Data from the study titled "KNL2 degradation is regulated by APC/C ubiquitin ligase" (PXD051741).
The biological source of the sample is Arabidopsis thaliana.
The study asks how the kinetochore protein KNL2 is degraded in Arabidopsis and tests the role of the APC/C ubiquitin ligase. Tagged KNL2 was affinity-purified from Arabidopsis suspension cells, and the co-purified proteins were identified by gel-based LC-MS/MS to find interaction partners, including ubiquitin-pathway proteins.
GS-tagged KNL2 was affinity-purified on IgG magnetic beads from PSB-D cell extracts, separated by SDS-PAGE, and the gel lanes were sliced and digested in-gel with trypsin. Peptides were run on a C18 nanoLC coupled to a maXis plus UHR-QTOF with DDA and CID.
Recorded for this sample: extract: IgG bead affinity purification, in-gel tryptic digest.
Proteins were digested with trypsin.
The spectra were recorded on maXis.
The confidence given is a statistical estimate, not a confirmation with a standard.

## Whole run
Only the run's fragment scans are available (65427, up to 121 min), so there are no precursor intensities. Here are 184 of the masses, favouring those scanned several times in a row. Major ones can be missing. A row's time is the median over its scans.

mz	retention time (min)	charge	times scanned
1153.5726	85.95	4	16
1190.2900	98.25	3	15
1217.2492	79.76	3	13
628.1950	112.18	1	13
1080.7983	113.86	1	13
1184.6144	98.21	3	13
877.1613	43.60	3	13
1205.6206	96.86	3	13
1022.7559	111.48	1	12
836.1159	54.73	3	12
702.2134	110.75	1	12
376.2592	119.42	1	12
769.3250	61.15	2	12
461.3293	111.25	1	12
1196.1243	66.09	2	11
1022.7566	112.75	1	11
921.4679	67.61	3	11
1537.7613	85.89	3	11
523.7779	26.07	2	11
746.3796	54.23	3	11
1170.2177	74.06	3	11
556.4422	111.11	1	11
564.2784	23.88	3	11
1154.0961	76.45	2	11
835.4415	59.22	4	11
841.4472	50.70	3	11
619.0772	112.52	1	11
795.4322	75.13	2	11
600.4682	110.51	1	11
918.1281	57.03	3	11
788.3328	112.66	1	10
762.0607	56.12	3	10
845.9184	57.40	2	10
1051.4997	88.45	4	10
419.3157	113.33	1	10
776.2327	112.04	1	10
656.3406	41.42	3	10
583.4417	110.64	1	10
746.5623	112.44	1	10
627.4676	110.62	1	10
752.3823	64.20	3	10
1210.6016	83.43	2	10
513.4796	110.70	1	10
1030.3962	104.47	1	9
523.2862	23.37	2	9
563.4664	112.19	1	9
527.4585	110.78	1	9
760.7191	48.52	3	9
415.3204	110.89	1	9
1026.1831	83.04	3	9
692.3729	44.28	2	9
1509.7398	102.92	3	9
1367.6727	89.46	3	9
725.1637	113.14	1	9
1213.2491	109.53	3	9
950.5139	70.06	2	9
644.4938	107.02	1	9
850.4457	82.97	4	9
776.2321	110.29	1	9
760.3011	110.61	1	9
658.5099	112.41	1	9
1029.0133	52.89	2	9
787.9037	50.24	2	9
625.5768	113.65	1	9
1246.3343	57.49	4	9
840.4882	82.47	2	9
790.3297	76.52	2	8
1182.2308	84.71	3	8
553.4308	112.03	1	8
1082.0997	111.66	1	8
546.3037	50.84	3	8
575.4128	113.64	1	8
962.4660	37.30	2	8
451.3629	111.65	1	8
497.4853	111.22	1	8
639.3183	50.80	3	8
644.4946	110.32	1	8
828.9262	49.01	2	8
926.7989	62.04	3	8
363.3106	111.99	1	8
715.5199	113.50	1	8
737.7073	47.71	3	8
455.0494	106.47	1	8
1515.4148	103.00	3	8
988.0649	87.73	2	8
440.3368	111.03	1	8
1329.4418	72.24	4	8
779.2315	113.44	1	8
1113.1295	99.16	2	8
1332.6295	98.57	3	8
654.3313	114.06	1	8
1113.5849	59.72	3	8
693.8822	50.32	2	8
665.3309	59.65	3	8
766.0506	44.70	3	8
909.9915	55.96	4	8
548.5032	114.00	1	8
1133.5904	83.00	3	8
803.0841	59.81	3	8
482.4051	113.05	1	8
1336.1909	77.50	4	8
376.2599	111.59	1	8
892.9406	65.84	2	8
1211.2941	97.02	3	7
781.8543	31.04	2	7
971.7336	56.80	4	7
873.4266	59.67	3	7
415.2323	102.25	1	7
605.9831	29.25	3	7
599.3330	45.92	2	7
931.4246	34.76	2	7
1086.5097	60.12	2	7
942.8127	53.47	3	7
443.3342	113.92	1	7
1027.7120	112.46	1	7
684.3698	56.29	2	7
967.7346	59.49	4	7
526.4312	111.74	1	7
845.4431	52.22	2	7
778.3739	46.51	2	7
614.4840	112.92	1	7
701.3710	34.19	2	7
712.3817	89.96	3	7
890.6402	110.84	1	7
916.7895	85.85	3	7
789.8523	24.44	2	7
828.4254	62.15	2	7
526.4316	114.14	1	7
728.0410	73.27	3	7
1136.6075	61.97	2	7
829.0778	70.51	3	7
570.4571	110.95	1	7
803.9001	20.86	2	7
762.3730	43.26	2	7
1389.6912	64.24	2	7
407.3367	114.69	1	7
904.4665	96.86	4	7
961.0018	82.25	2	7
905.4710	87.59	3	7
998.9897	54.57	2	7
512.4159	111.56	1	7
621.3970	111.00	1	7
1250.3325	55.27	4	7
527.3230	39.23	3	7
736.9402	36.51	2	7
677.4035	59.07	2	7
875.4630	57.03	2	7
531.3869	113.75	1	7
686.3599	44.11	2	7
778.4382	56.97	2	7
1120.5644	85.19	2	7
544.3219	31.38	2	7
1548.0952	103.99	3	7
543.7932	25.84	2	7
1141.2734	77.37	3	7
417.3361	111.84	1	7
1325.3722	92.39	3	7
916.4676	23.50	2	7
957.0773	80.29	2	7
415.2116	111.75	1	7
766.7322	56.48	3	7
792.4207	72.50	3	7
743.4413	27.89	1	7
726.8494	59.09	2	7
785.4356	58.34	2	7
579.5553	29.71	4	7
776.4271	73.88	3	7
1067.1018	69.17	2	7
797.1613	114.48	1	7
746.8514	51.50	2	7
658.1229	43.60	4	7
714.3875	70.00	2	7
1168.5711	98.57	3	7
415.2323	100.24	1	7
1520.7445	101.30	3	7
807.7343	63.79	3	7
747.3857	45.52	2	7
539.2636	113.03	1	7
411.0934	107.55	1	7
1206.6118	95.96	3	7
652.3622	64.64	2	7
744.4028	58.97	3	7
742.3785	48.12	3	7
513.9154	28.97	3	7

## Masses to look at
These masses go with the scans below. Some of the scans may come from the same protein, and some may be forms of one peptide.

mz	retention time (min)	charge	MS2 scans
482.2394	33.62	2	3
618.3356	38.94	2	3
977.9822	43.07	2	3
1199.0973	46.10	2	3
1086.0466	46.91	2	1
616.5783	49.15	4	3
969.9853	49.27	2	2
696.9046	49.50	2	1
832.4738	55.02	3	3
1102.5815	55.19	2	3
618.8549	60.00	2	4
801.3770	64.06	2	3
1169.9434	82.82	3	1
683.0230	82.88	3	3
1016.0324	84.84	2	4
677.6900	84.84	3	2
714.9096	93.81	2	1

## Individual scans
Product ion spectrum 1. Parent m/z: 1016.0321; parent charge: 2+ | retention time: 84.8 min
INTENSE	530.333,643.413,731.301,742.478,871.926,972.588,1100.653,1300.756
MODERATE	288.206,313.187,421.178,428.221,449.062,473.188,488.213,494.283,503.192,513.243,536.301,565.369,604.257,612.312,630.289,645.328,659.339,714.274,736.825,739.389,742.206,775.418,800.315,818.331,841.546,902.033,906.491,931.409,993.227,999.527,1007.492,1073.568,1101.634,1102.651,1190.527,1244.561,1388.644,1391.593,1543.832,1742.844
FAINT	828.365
Fragment ions:
y2 +IR: 288.206
y4 +EL: 530.333
y5 +L: 643.413
y6 +V: 742.478
y7 +V: 841.546
y8 +M: 972.588
y9 +Q: 1100.653
y11 +SL: 1300.756
y13 +NE: 1543.832
b4: 488.213
b6 +NE: 731.301
b7 +S: 818.331
b8 +L: 931.409
b10 +QM: 1190.527
b12 +VV: 1388.644
b6-17: 714.274
b7-18: 800.315
int. SDWN: 503.192
Assignment: VSDWNESLQMVVLELIR 99%
Source protein: Coatomer subunit beta-2 (At4g31490, Q9SV20) (or a close relative)

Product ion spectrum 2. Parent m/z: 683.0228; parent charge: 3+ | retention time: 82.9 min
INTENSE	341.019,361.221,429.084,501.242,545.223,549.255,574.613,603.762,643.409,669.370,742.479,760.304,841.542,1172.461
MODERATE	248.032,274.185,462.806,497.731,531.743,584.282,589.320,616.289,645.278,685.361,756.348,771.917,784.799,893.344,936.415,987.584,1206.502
Against scan 1, the neutral mass is about 16.00 Da heavier. Shared peaks include scan 1's y5, y6 and y7. Moved by the same mass: scan 1's b10 to 1206.502.
Fragment ions:
y5: 643.409
y6 +V: 742.479
y7 +V: 841.542
b10: 1206.502
y13-17^2: 771.917
Assignment: VSDWNESLQM[Oxidation]VVLELIR 60%
Source protein: Coatomer subunit beta-2 (At4g31490, Q9SV20) (or a close relative), if the peptide is right

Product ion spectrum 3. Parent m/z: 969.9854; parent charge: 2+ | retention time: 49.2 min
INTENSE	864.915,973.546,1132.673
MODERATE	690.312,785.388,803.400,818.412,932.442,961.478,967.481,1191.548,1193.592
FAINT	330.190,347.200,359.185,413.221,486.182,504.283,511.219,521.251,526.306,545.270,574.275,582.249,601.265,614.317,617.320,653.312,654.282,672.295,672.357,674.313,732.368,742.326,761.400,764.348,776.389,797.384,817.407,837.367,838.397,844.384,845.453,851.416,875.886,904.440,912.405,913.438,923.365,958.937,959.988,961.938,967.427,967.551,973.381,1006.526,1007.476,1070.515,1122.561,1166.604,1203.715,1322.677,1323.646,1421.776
Fragment ions:
y7: 817.407
y8 +D: 932.442
y15^2: 864.915
y16^2 +P: 913.438
b7: 761.400
b10 +FVD: 1122.561
b11 +A: 1193.592
y16-18^2: 904.440
b3-18: 330.190
prec-17^2: 961.478
Assignment: LPHGDQLFVDAPEMIEK 90%
Source protein: Coatomer subunit beta-2 (At4g31490, Q9SV20)

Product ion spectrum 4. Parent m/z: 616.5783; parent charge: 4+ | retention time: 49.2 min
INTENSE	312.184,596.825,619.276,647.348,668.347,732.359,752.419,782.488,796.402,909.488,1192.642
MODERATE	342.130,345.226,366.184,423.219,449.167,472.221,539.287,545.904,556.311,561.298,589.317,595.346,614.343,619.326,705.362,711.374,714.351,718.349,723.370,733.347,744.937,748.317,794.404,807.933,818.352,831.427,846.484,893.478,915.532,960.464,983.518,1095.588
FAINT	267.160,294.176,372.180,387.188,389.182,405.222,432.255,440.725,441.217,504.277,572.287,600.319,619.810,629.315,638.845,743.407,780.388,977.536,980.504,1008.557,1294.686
Fragment ions:
y3 +EHR: 441.217
y5 +NL: 668.347
y6 +Q: 796.402
y7 +L: 909.488
y8 +V: 1008.557
y9 +S: 1095.588
y10 +P: 1192.642
y10^2: 596.825
y11^2 +T: 647.348
y13^2 +PL: 752.419
b3 +MKE: 389.182
b5 +TE: 619.276
b6 +I: 732.359
b7 +V: 831.427
b8 +E: 960.464
y13-18^2: 743.407
y14-18^2: 807.933
b4-18: 472.221
b6-18: 714.351
int. PLTPSV: 595.346
Assignment: MKETEIVEPLTPSVLQNLEHR 99%
Source protein: Coatomer subunit beta-2 (At4g31490, Q9SV20) (or a close relative)

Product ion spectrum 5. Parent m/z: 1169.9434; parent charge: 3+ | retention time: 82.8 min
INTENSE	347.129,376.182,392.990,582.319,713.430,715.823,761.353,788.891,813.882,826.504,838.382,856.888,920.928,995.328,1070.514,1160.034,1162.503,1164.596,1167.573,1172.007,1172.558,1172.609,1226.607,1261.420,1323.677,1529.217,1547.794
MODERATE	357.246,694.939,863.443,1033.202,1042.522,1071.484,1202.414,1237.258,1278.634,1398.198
Fragment ions:
y15^2: 856.888
y16^2 +Q: 920.928
y22^2: 1226.607
y25^2 +IMV: 1398.198
b7: 713.430
b8 +I: 826.504
b6-18: 582.319
Assignment: TVSQALLIMVSILQLGQSPVSPHPIDNDSYER 60%
Source protein: Coatomer subunit beta-2 (At4g31490, Q9SV20), if the peptide is right

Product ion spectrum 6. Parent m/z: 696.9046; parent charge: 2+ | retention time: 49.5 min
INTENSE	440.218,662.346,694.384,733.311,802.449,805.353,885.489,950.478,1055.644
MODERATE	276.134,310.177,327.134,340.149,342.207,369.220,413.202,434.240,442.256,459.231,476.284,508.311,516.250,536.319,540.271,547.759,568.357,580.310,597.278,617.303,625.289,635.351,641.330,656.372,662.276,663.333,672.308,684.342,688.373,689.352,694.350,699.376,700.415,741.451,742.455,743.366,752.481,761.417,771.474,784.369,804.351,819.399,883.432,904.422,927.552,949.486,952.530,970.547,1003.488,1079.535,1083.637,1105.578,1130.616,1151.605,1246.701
Fragment ions:
y2 +YK: 310.177
y5 +MSI: 641.330
b5: 568.357
b7 +AI: 752.481
b9 +MS: 970.547
b10 +I: 1083.637
b11 +Y: 1246.701
b9-18: 952.530
a10: 1055.644
Assignment: RNAILAIMSIYK 90%
Source protein: Coatomer subunit beta-2 (At4g31490, Q9SV20) (or a close relative)

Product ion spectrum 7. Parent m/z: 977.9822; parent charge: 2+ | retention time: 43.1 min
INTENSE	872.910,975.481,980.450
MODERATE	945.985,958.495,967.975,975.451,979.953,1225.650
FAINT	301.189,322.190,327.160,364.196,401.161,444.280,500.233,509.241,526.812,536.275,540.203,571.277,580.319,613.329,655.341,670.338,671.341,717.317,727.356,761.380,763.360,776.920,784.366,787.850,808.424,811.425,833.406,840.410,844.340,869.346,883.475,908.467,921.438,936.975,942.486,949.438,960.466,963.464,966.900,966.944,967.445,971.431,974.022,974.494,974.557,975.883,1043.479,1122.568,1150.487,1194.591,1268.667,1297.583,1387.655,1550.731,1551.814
Compared with scan 3, this peptide measures about 15.99 Da heavier. Shared peaks include that scan's b10. Moved by the same mass, divided by the ion's charge: scan 3's y7 to 833.406, y15^2 to 872.910, y16^2 to 921.438.
Fragment ions:
y4: 536.275
y7 +APE: 833.406
y10 +FVD: 1194.591
y13 +DQL: 1550.731
y15^2 +HG: 872.910
y16^2 +P: 921.438
b7: 761.380
b8 +F: 908.467
b10 +VD: 1122.568
b15^2: 840.410
prec-64^2: 945.985
Assignment: LPHGDQLFVDAPEM[Oxidation]IEK 99%
Source protein: Coatomer subunit beta-2 (At4g31490, Q9SV20)

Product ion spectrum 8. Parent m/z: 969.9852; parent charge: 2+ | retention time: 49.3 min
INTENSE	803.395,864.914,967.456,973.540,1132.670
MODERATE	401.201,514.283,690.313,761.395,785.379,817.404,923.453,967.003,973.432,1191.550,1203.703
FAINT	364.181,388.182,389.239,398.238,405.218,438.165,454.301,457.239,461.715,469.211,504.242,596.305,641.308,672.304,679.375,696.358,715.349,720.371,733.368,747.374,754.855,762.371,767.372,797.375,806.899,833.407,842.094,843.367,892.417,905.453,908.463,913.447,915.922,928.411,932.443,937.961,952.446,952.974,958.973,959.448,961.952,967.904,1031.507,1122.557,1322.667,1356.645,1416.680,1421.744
Same precursor as scan 3 and at about the same time. Shared peaks include that scan's b7, b10, y7, y8, y15^2 and y16^2.
Fragment ions:
y3 +IEK: 389.239
y7: 817.404
y8 +D: 932.443
y9 +V: 1031.507
y15^2: 864.914
y16^2 +P: 913.447
b4: 405.218
b7 +DQL: 761.395
b8 +F: 908.463
b10 +VD: 1122.557
int. DQLF: 504.242
Assignment: LPHGDQLFVDAPEMIEK 99%
Source protein: Coatomer subunit beta-2 (At4g31490, Q9SV20)

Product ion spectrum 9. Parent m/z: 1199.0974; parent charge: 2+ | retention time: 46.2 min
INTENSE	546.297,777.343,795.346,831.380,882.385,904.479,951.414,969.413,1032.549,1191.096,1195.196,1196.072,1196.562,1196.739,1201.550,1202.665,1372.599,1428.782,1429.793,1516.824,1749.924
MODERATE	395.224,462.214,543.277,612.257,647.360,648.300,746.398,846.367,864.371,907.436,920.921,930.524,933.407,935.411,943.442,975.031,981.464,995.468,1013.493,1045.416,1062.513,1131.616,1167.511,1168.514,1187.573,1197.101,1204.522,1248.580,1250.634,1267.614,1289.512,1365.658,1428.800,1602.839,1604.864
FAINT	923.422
Fragment ions:
y5: 546.297
y6 +T: 647.360
y9 +GSL: 904.479
y10 +Q: 1032.549
y11 +V: 1131.616
y14 +PTV: 1428.782
y16 +SS: 1602.839
y17 +F: 1749.924
b8: 795.346
b9 +S: 882.385
b10 +S: 969.413
b12 +PT: 1167.511
b14 +VV: 1365.658
b8-18: 777.343
b9-18: 864.371
b10-18: 951.414
b13-18: 1248.580
b12 iso1: 1168.514
y14 iso1: 1429.793
Assignment: SAASETTFSSPTVVQGSLTSGNLR 90%
Source protein: Coatomer subunit beta-2 (At4g31490, Q9SV20) (or a close relative)

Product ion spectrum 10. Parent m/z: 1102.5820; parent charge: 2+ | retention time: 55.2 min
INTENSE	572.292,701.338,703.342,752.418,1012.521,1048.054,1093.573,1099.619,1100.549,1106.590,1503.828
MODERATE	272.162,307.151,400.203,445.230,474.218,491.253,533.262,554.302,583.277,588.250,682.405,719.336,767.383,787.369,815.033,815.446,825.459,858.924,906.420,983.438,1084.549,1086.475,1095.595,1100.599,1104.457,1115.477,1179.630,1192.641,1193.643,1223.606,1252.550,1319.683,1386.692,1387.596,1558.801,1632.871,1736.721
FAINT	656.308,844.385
Compared with scan 4, this peptide measures about 259.13 Da lighter. The peaks in common include that scan's y9, y10 and y13^2. Shifted by that mass: scan 4's b7 to 572.292 (b5 here), b8 to 701.338 (b6 here).
Fragment ions:
y4: 554.302
y9: 1095.595
y10 +P: 1192.641
y13 +PLT: 1503.828
y13^2: 752.418
y14 +E: 1632.871
b5: 572.292
b6 +E: 701.338
b9 +PLT: 1012.521
prec-18^2: 1093.573
Assignment: ETEIVEPLTPSVLQNLEHR 90%
Source protein: Coatomer subunit beta-2 (At4g31490, Q9SV20) (or a close relative)

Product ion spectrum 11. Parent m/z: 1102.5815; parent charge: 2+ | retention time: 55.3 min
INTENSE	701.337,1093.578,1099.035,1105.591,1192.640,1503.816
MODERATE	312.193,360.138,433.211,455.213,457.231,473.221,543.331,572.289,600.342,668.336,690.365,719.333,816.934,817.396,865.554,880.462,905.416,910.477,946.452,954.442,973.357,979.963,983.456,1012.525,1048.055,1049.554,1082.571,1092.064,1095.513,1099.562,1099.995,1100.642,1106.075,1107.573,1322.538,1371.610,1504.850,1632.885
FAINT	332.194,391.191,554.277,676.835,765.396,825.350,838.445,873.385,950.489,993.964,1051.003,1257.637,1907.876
Same precursor as scan 10 and at about the same time. Recurring here: scan 10's b5, b6, b9, y10, y13 and y14.
Fragment ions:
y5: 668.336
y10: 1192.640
y13 +PLT: 1503.816
y14 +E: 1632.885
y14^2: 816.934
b3 +ETE: 360.138
b4 +I: 473.221
b5 +V: 572.289
b6 +E: 701.337
b9 +PLT: 1012.525
b4-18: 455.213
b5-18: 554.277
prec-18^2: 1093.578
Assignment: ETEIVEPLTPSVLQNLEHR 90%
Source protein: Coatomer subunit beta-2 (At4g31490, Q9SV20) (or a close relative)

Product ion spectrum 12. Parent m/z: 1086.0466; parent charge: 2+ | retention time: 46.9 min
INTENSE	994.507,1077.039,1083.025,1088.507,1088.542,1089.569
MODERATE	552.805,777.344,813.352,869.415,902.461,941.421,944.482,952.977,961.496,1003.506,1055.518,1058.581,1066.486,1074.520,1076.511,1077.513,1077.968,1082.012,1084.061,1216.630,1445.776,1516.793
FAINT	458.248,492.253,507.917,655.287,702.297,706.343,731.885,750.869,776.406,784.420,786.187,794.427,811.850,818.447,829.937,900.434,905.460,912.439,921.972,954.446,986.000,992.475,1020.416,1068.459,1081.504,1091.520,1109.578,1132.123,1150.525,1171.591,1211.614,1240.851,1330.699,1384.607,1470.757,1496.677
Fragment ions:
y6: 655.287
y8 +SA: 813.352
y9 +Q: 941.421
b10: 1058.581
b14: 1445.776
b15 +A: 1516.793
b16^2 +A: 794.427
b18^2 +SE: 902.461
b19^2 +T: 952.977
b20^2 +T: 1003.506
b19-17^2: 944.482
b20-18^2: 994.507
prec-18^2: 1077.039
prec-17^2: 1077.513
Assignment: KPVILADGTYATQSAASETTF 90%
Source protein: Coatomer subunit beta-2 (At4g31490, Q9SV20) (or a close relative)

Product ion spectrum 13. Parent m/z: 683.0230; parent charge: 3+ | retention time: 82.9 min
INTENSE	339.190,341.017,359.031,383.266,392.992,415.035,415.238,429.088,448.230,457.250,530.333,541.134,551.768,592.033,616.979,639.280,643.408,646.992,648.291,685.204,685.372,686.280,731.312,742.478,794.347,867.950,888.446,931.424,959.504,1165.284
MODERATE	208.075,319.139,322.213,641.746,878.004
Against scan 1, this peptide measures about 16.00 Da heavier. Shared peaks include scan 1's b6, b8, y4, y5 and y6.
Fragment ions:
y4: 530.333
y5 +L: 643.408
y5^2: 322.213
y6 +V: 742.478
b6: 731.312
b8 +SL: 931.424
Assignment: VSDWNESLQM[Oxidation]VVLELIR 90%
Source protein: Coatomer subunit beta-2 (At4g31490, Q9SV20) (or a close relative)

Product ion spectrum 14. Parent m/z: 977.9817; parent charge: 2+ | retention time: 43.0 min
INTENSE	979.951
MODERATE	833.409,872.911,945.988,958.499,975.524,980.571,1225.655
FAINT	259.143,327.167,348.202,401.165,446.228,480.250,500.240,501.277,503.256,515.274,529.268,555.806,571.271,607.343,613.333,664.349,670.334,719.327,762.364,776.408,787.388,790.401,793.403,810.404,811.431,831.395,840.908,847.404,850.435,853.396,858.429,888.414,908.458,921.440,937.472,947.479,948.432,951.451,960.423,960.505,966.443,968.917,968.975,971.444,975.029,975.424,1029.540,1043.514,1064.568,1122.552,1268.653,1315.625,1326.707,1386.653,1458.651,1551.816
Same precursor as scan 7 and at about the same time. Recurring here: that scan's b8, b10, y7, y15^2 and y16^2.
Fragment ions:
y6: 762.364
y7 +A: 833.409
y8 +D: 948.432
y15^2: 872.911
y16^2 +P: 921.440
b3 +LPH: 348.202
b8: 908.458
b10 +VD: 1122.552
y15-64^2: 840.908
b15-18^2: 831.395
prec-18^2: 968.975
Assignment: LPHGDQLFVDAPEM[Oxidation]IEK 90%
Source protein: Coatomer subunit beta-2 (At4g31490, Q9SV20)

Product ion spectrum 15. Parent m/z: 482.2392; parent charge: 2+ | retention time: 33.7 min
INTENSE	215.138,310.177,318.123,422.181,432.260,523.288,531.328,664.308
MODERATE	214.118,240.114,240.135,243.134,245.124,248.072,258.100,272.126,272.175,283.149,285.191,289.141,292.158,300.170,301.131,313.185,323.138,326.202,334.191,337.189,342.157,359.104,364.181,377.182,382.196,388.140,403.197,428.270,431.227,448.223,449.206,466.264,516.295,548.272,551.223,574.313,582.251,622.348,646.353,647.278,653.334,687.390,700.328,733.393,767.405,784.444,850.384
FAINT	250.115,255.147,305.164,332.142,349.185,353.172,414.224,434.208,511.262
Fragment ions:
y3 +SC[Carbamidomethyl]R: 422.181
y4 +E: 551.223
y5 +L: 664.308
y6 +W: 850.384
b2 +IW: 300.170
y2-17: 318.123
y5-17: 647.278
a2: 272.175
Assignment: IWLESC[Carbamidomethyl]R 75%
Source protein: Coatomer subunit beta-2 (At4g31490, Q9SV20) (or a close relative), if the peptide is right

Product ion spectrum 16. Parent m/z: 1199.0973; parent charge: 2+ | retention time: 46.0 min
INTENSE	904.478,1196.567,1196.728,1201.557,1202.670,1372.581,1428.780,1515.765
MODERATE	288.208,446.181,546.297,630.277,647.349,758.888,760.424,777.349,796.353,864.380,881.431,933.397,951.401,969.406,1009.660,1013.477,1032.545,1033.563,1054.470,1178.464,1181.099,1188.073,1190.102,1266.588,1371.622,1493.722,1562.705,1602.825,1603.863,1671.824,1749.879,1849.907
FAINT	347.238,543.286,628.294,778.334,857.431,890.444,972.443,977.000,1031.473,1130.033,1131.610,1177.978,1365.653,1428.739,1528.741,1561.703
The same precursor as scan 9 and at about the same time. Shared peaks include that scan's b14, y5, y6, y9, y10, y11, y14 and y16.
Fragment ions:
y2 +LR: 288.208
y5 +SGN: 546.297
y6 +T: 647.349
y7 +L: 760.424
y9 +GS: 904.478
y10 +Q: 1032.545
y11 +V: 1131.610
y14 +PTV: 1428.780
y16 +SS: 1602.825
y17 +F: 1749.879
b5: 446.181
b10: 969.406
b13 +PTV: 1266.588
b14 +V: 1365.653
b15 +Q: 1493.722
b7-18: 630.277
b8-18: 777.349
b9-18: 864.380
b10-18: 951.401
prec-18^2: 1190.102
Assignment: SAASETTFSSPTVVQGSLTSGNLR 90%
Source protein: Coatomer subunit beta-2 (At4g31490, Q9SV20) (or a close relative)

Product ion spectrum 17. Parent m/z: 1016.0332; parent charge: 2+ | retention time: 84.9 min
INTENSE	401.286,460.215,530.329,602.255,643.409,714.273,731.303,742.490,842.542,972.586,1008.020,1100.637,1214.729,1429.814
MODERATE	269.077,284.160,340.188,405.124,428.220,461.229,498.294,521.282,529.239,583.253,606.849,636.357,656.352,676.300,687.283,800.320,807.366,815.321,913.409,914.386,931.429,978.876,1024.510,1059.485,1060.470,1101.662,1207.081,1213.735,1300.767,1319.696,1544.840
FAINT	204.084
The same precursor as scan 1 and at about the same time. The peaks in common include scan 1's b6, b8, y4, y5, y6, y8, y9 and y11.
Fragment ions:
y3 +LIR: 401.286
y4 +E: 530.329
y5 +L: 643.409
y6 +V: 742.490
y8 +MV: 972.586
y9 +Q: 1100.637
y10 +L: 1213.735
y11 +S: 1300.767
y12 +E: 1429.814
b5: 602.255
b6 +E: 731.303
b8 +SL: 931.429
b9 +Q: 1059.485
b6-17: 714.273
b7-18: 800.320
b8-18: 913.409
b8-17: 914.386
y10 iso1: 1214.729
Assignment: VSDWNESLQMVVLELIR 99%
Source protein: Coatomer subunit beta-2 (At4g31490, Q9SV20) (or a close relative)

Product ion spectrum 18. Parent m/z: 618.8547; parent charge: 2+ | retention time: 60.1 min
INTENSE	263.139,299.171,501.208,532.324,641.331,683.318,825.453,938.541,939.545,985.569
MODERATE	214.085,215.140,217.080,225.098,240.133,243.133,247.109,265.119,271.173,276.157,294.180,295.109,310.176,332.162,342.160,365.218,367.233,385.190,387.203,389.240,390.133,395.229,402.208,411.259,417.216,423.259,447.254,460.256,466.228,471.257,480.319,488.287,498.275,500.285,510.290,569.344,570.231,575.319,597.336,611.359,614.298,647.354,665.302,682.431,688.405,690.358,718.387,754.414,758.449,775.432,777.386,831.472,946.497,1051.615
Fragment ions:
y2 +YK: 310.176
y3 +I: 423.259
y4 +S: 510.290
y5 +M: 641.331
y6 +I: 754.414
y7 +A: 825.453
y8 +L: 938.541
y9 +I: 1051.615
b3 +NAI: 299.171
b4-17: 395.229
a3: 271.173
int. IMS: 332.162
Assignment: NAILAIMSIYK 99%
Source protein: Coatomer subunit beta-2 (At4g31490, Q9SV20) (or a close relative)

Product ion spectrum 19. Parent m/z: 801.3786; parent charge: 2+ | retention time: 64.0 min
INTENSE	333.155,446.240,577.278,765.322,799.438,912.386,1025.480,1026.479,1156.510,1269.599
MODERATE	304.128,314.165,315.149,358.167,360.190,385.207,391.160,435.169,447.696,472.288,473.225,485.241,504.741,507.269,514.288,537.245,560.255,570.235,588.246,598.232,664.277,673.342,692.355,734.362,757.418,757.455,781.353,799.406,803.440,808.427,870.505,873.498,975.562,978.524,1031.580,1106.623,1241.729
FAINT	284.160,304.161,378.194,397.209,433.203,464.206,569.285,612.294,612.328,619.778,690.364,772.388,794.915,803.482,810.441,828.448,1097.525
Fragment ions:
y2 +ER: 304.161
y3 +E: 433.203
y5 +C[Carbamidomethyl]A: 664.277
y6 +T: 765.322
y7 +F: 912.386
y8 +L: 1025.480
y9 +M: 1156.510
y10 +L: 1269.599
b3 +NAF: 333.155
b4 +L: 446.240
b5 +M: 577.278
b6 +L: 690.364
y7-18^2: 447.696
b3-18: 315.149
b5-17: 560.255
b6-17: 673.342
Assignment: NAFLMLFTC[Carbamidomethyl]AEER 99%
Source protein: Coatomer subunit beta-2 (At4g31490, Q9SV20) (or a close relative)

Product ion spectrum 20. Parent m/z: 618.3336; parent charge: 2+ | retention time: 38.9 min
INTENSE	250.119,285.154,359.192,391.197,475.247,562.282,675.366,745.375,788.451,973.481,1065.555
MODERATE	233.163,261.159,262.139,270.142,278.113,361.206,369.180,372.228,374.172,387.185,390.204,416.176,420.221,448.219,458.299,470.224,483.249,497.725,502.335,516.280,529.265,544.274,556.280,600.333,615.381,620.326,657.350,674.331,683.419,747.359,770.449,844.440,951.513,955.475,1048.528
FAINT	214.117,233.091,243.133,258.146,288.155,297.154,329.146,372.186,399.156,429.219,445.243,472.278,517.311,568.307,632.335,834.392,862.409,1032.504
Fragment ions:
y2 +DK: 262.139
y3 +V: 361.206
y4 +N: 475.247
y5 +S: 562.282
y6 +L: 675.366
y7 +L: 788.451
y8 +Y: 951.513
y9 +N: 1065.555
b3 +AVN: 285.154
b4 +Y: 448.219
y9-17: 1048.528
b5-17: 544.274
a4: 420.221
int. NVD: 329.146
int. NYL: 391.197
int. SNVD: 416.176
Assignment: AVNYLLSNVDK 99%
Source protein: Coatomer subunit beta-2 (At4g31490, Q9SV20) (or a close relative)
Probable co-eluting peptide: FIEVASVEPDK, charge 2, m/z 617.32; its peaks: b2 261.159, y3 359.192, b3 390.204, y6 674.331, y7 745.375, y8 844.440, y9 973.481

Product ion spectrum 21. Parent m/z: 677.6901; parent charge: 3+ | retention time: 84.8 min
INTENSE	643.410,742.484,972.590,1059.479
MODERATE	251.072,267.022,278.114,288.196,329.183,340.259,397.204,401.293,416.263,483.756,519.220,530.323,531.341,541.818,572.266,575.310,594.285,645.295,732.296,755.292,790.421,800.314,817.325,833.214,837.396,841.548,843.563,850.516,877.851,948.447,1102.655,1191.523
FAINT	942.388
Same neutral mass as scan 1, in a different charge state and at about the same time. The peaks in common include that scan's y4, y5, y6, y7 and y8.
Fragment ions:
y3 +LIR: 401.293
y4 +E: 530.323
y5 +L: 643.410
y6 +V: 742.484
y7 +V: 841.548
y8 +M: 972.590
b9: 1059.479
y9-18^2: 541.818
b7-18: 800.314
int. SLQ: 329.183
Assignment: VSDWNESLQMVVLELIR 90%
Source protein: Coatomer subunit beta-2 (At4g31490, Q9SV20) (or a close relative)

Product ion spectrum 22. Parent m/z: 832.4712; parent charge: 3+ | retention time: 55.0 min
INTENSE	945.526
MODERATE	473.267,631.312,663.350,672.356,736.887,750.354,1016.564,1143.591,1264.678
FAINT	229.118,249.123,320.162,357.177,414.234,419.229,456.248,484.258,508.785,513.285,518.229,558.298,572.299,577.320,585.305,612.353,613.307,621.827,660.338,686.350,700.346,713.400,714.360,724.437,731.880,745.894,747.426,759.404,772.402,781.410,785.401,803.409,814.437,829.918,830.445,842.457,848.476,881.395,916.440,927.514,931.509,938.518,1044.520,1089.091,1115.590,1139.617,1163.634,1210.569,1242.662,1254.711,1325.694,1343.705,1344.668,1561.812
Fragment ions: none made
Assignment: not identified

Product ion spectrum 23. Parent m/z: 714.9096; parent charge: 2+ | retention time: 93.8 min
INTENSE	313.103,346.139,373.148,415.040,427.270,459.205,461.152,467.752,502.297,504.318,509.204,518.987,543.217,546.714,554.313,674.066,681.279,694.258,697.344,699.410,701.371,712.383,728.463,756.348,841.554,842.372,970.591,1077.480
Fragment ions:
y4: 502.297
y6 +II: 728.463
y7 +L: 841.554
y8 +E: 970.591
Assignment: DIMVELIIDVLR 90%
Source protein: Coatomer subunit beta-2 (At4g31490, Q9SV20) (or a close relative)

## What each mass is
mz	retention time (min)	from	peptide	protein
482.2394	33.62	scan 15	IWLESC[Carbamidomethyl]R (uncertain)	At4g31490 (or a close relative), if the peptide is right
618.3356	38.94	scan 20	AVNYLLSNVDK	At4g31490 (or a close relative)
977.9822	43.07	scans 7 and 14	LPHGDQLFVDAPEM[Oxidation]IEK	At4g31490
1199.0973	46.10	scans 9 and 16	SAASETTFSSPTVVQGSLTSGNLR	At4g31490 (or a close relative)
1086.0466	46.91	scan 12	KPVILADGTYATQSAASETTF	At4g31490 (or a close relative)
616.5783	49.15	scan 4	MKETEIVEPLTPSVLQNLEHR	At4g31490 (or a close relative)
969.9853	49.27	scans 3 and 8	LPHGDQLFVDAPEMIEK	At4g31490
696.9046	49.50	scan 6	RNAILAIMSIYK	At4g31490 (or a close relative)
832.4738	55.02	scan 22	unknown	-
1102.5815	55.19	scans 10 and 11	ETEIVEPLTPSVLQNLEHR	At4g31490 (or a close relative)
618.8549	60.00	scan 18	NAILAIMSIYK	At4g31490 (or a close relative)
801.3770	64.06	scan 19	NAFLMLFTC[Carbamidomethyl]AEER	At4g31490 (or a close relative)
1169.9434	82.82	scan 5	TVSQALLIMVSILQLGQSPVSPHPIDNDSYER (uncertain)	At4g31490, if the peptide is right
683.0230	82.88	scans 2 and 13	VSDWNESLQM[Oxidation]VVLELIR	At4g31490 (or a close relative)
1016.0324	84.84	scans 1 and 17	VSDWNESLQMVVLELIR	At4g31490 (or a close relative)
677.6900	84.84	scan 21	VSDWNESLQMVVLELIR	At4g31490 (or a close relative)
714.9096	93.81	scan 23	DIMVELIIDVLR	At4g31490 (or a close relative)

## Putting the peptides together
- Scans 1, 3, 4, 6, 7, 8, 9, 10, 11, 12, 13, 14, 16, 17, 18, 19, 20, 21 and 23: 11 peptides of Coatomer subunit beta-2 (At4g31490, Q9SV20). These scans cover residues 123-143, 149-177, 190-230, 312-323 and 511-547 of its 948 residues. 10 of the peptides could also come from a close relative. Scans 2, 5 and 15 may belong here too.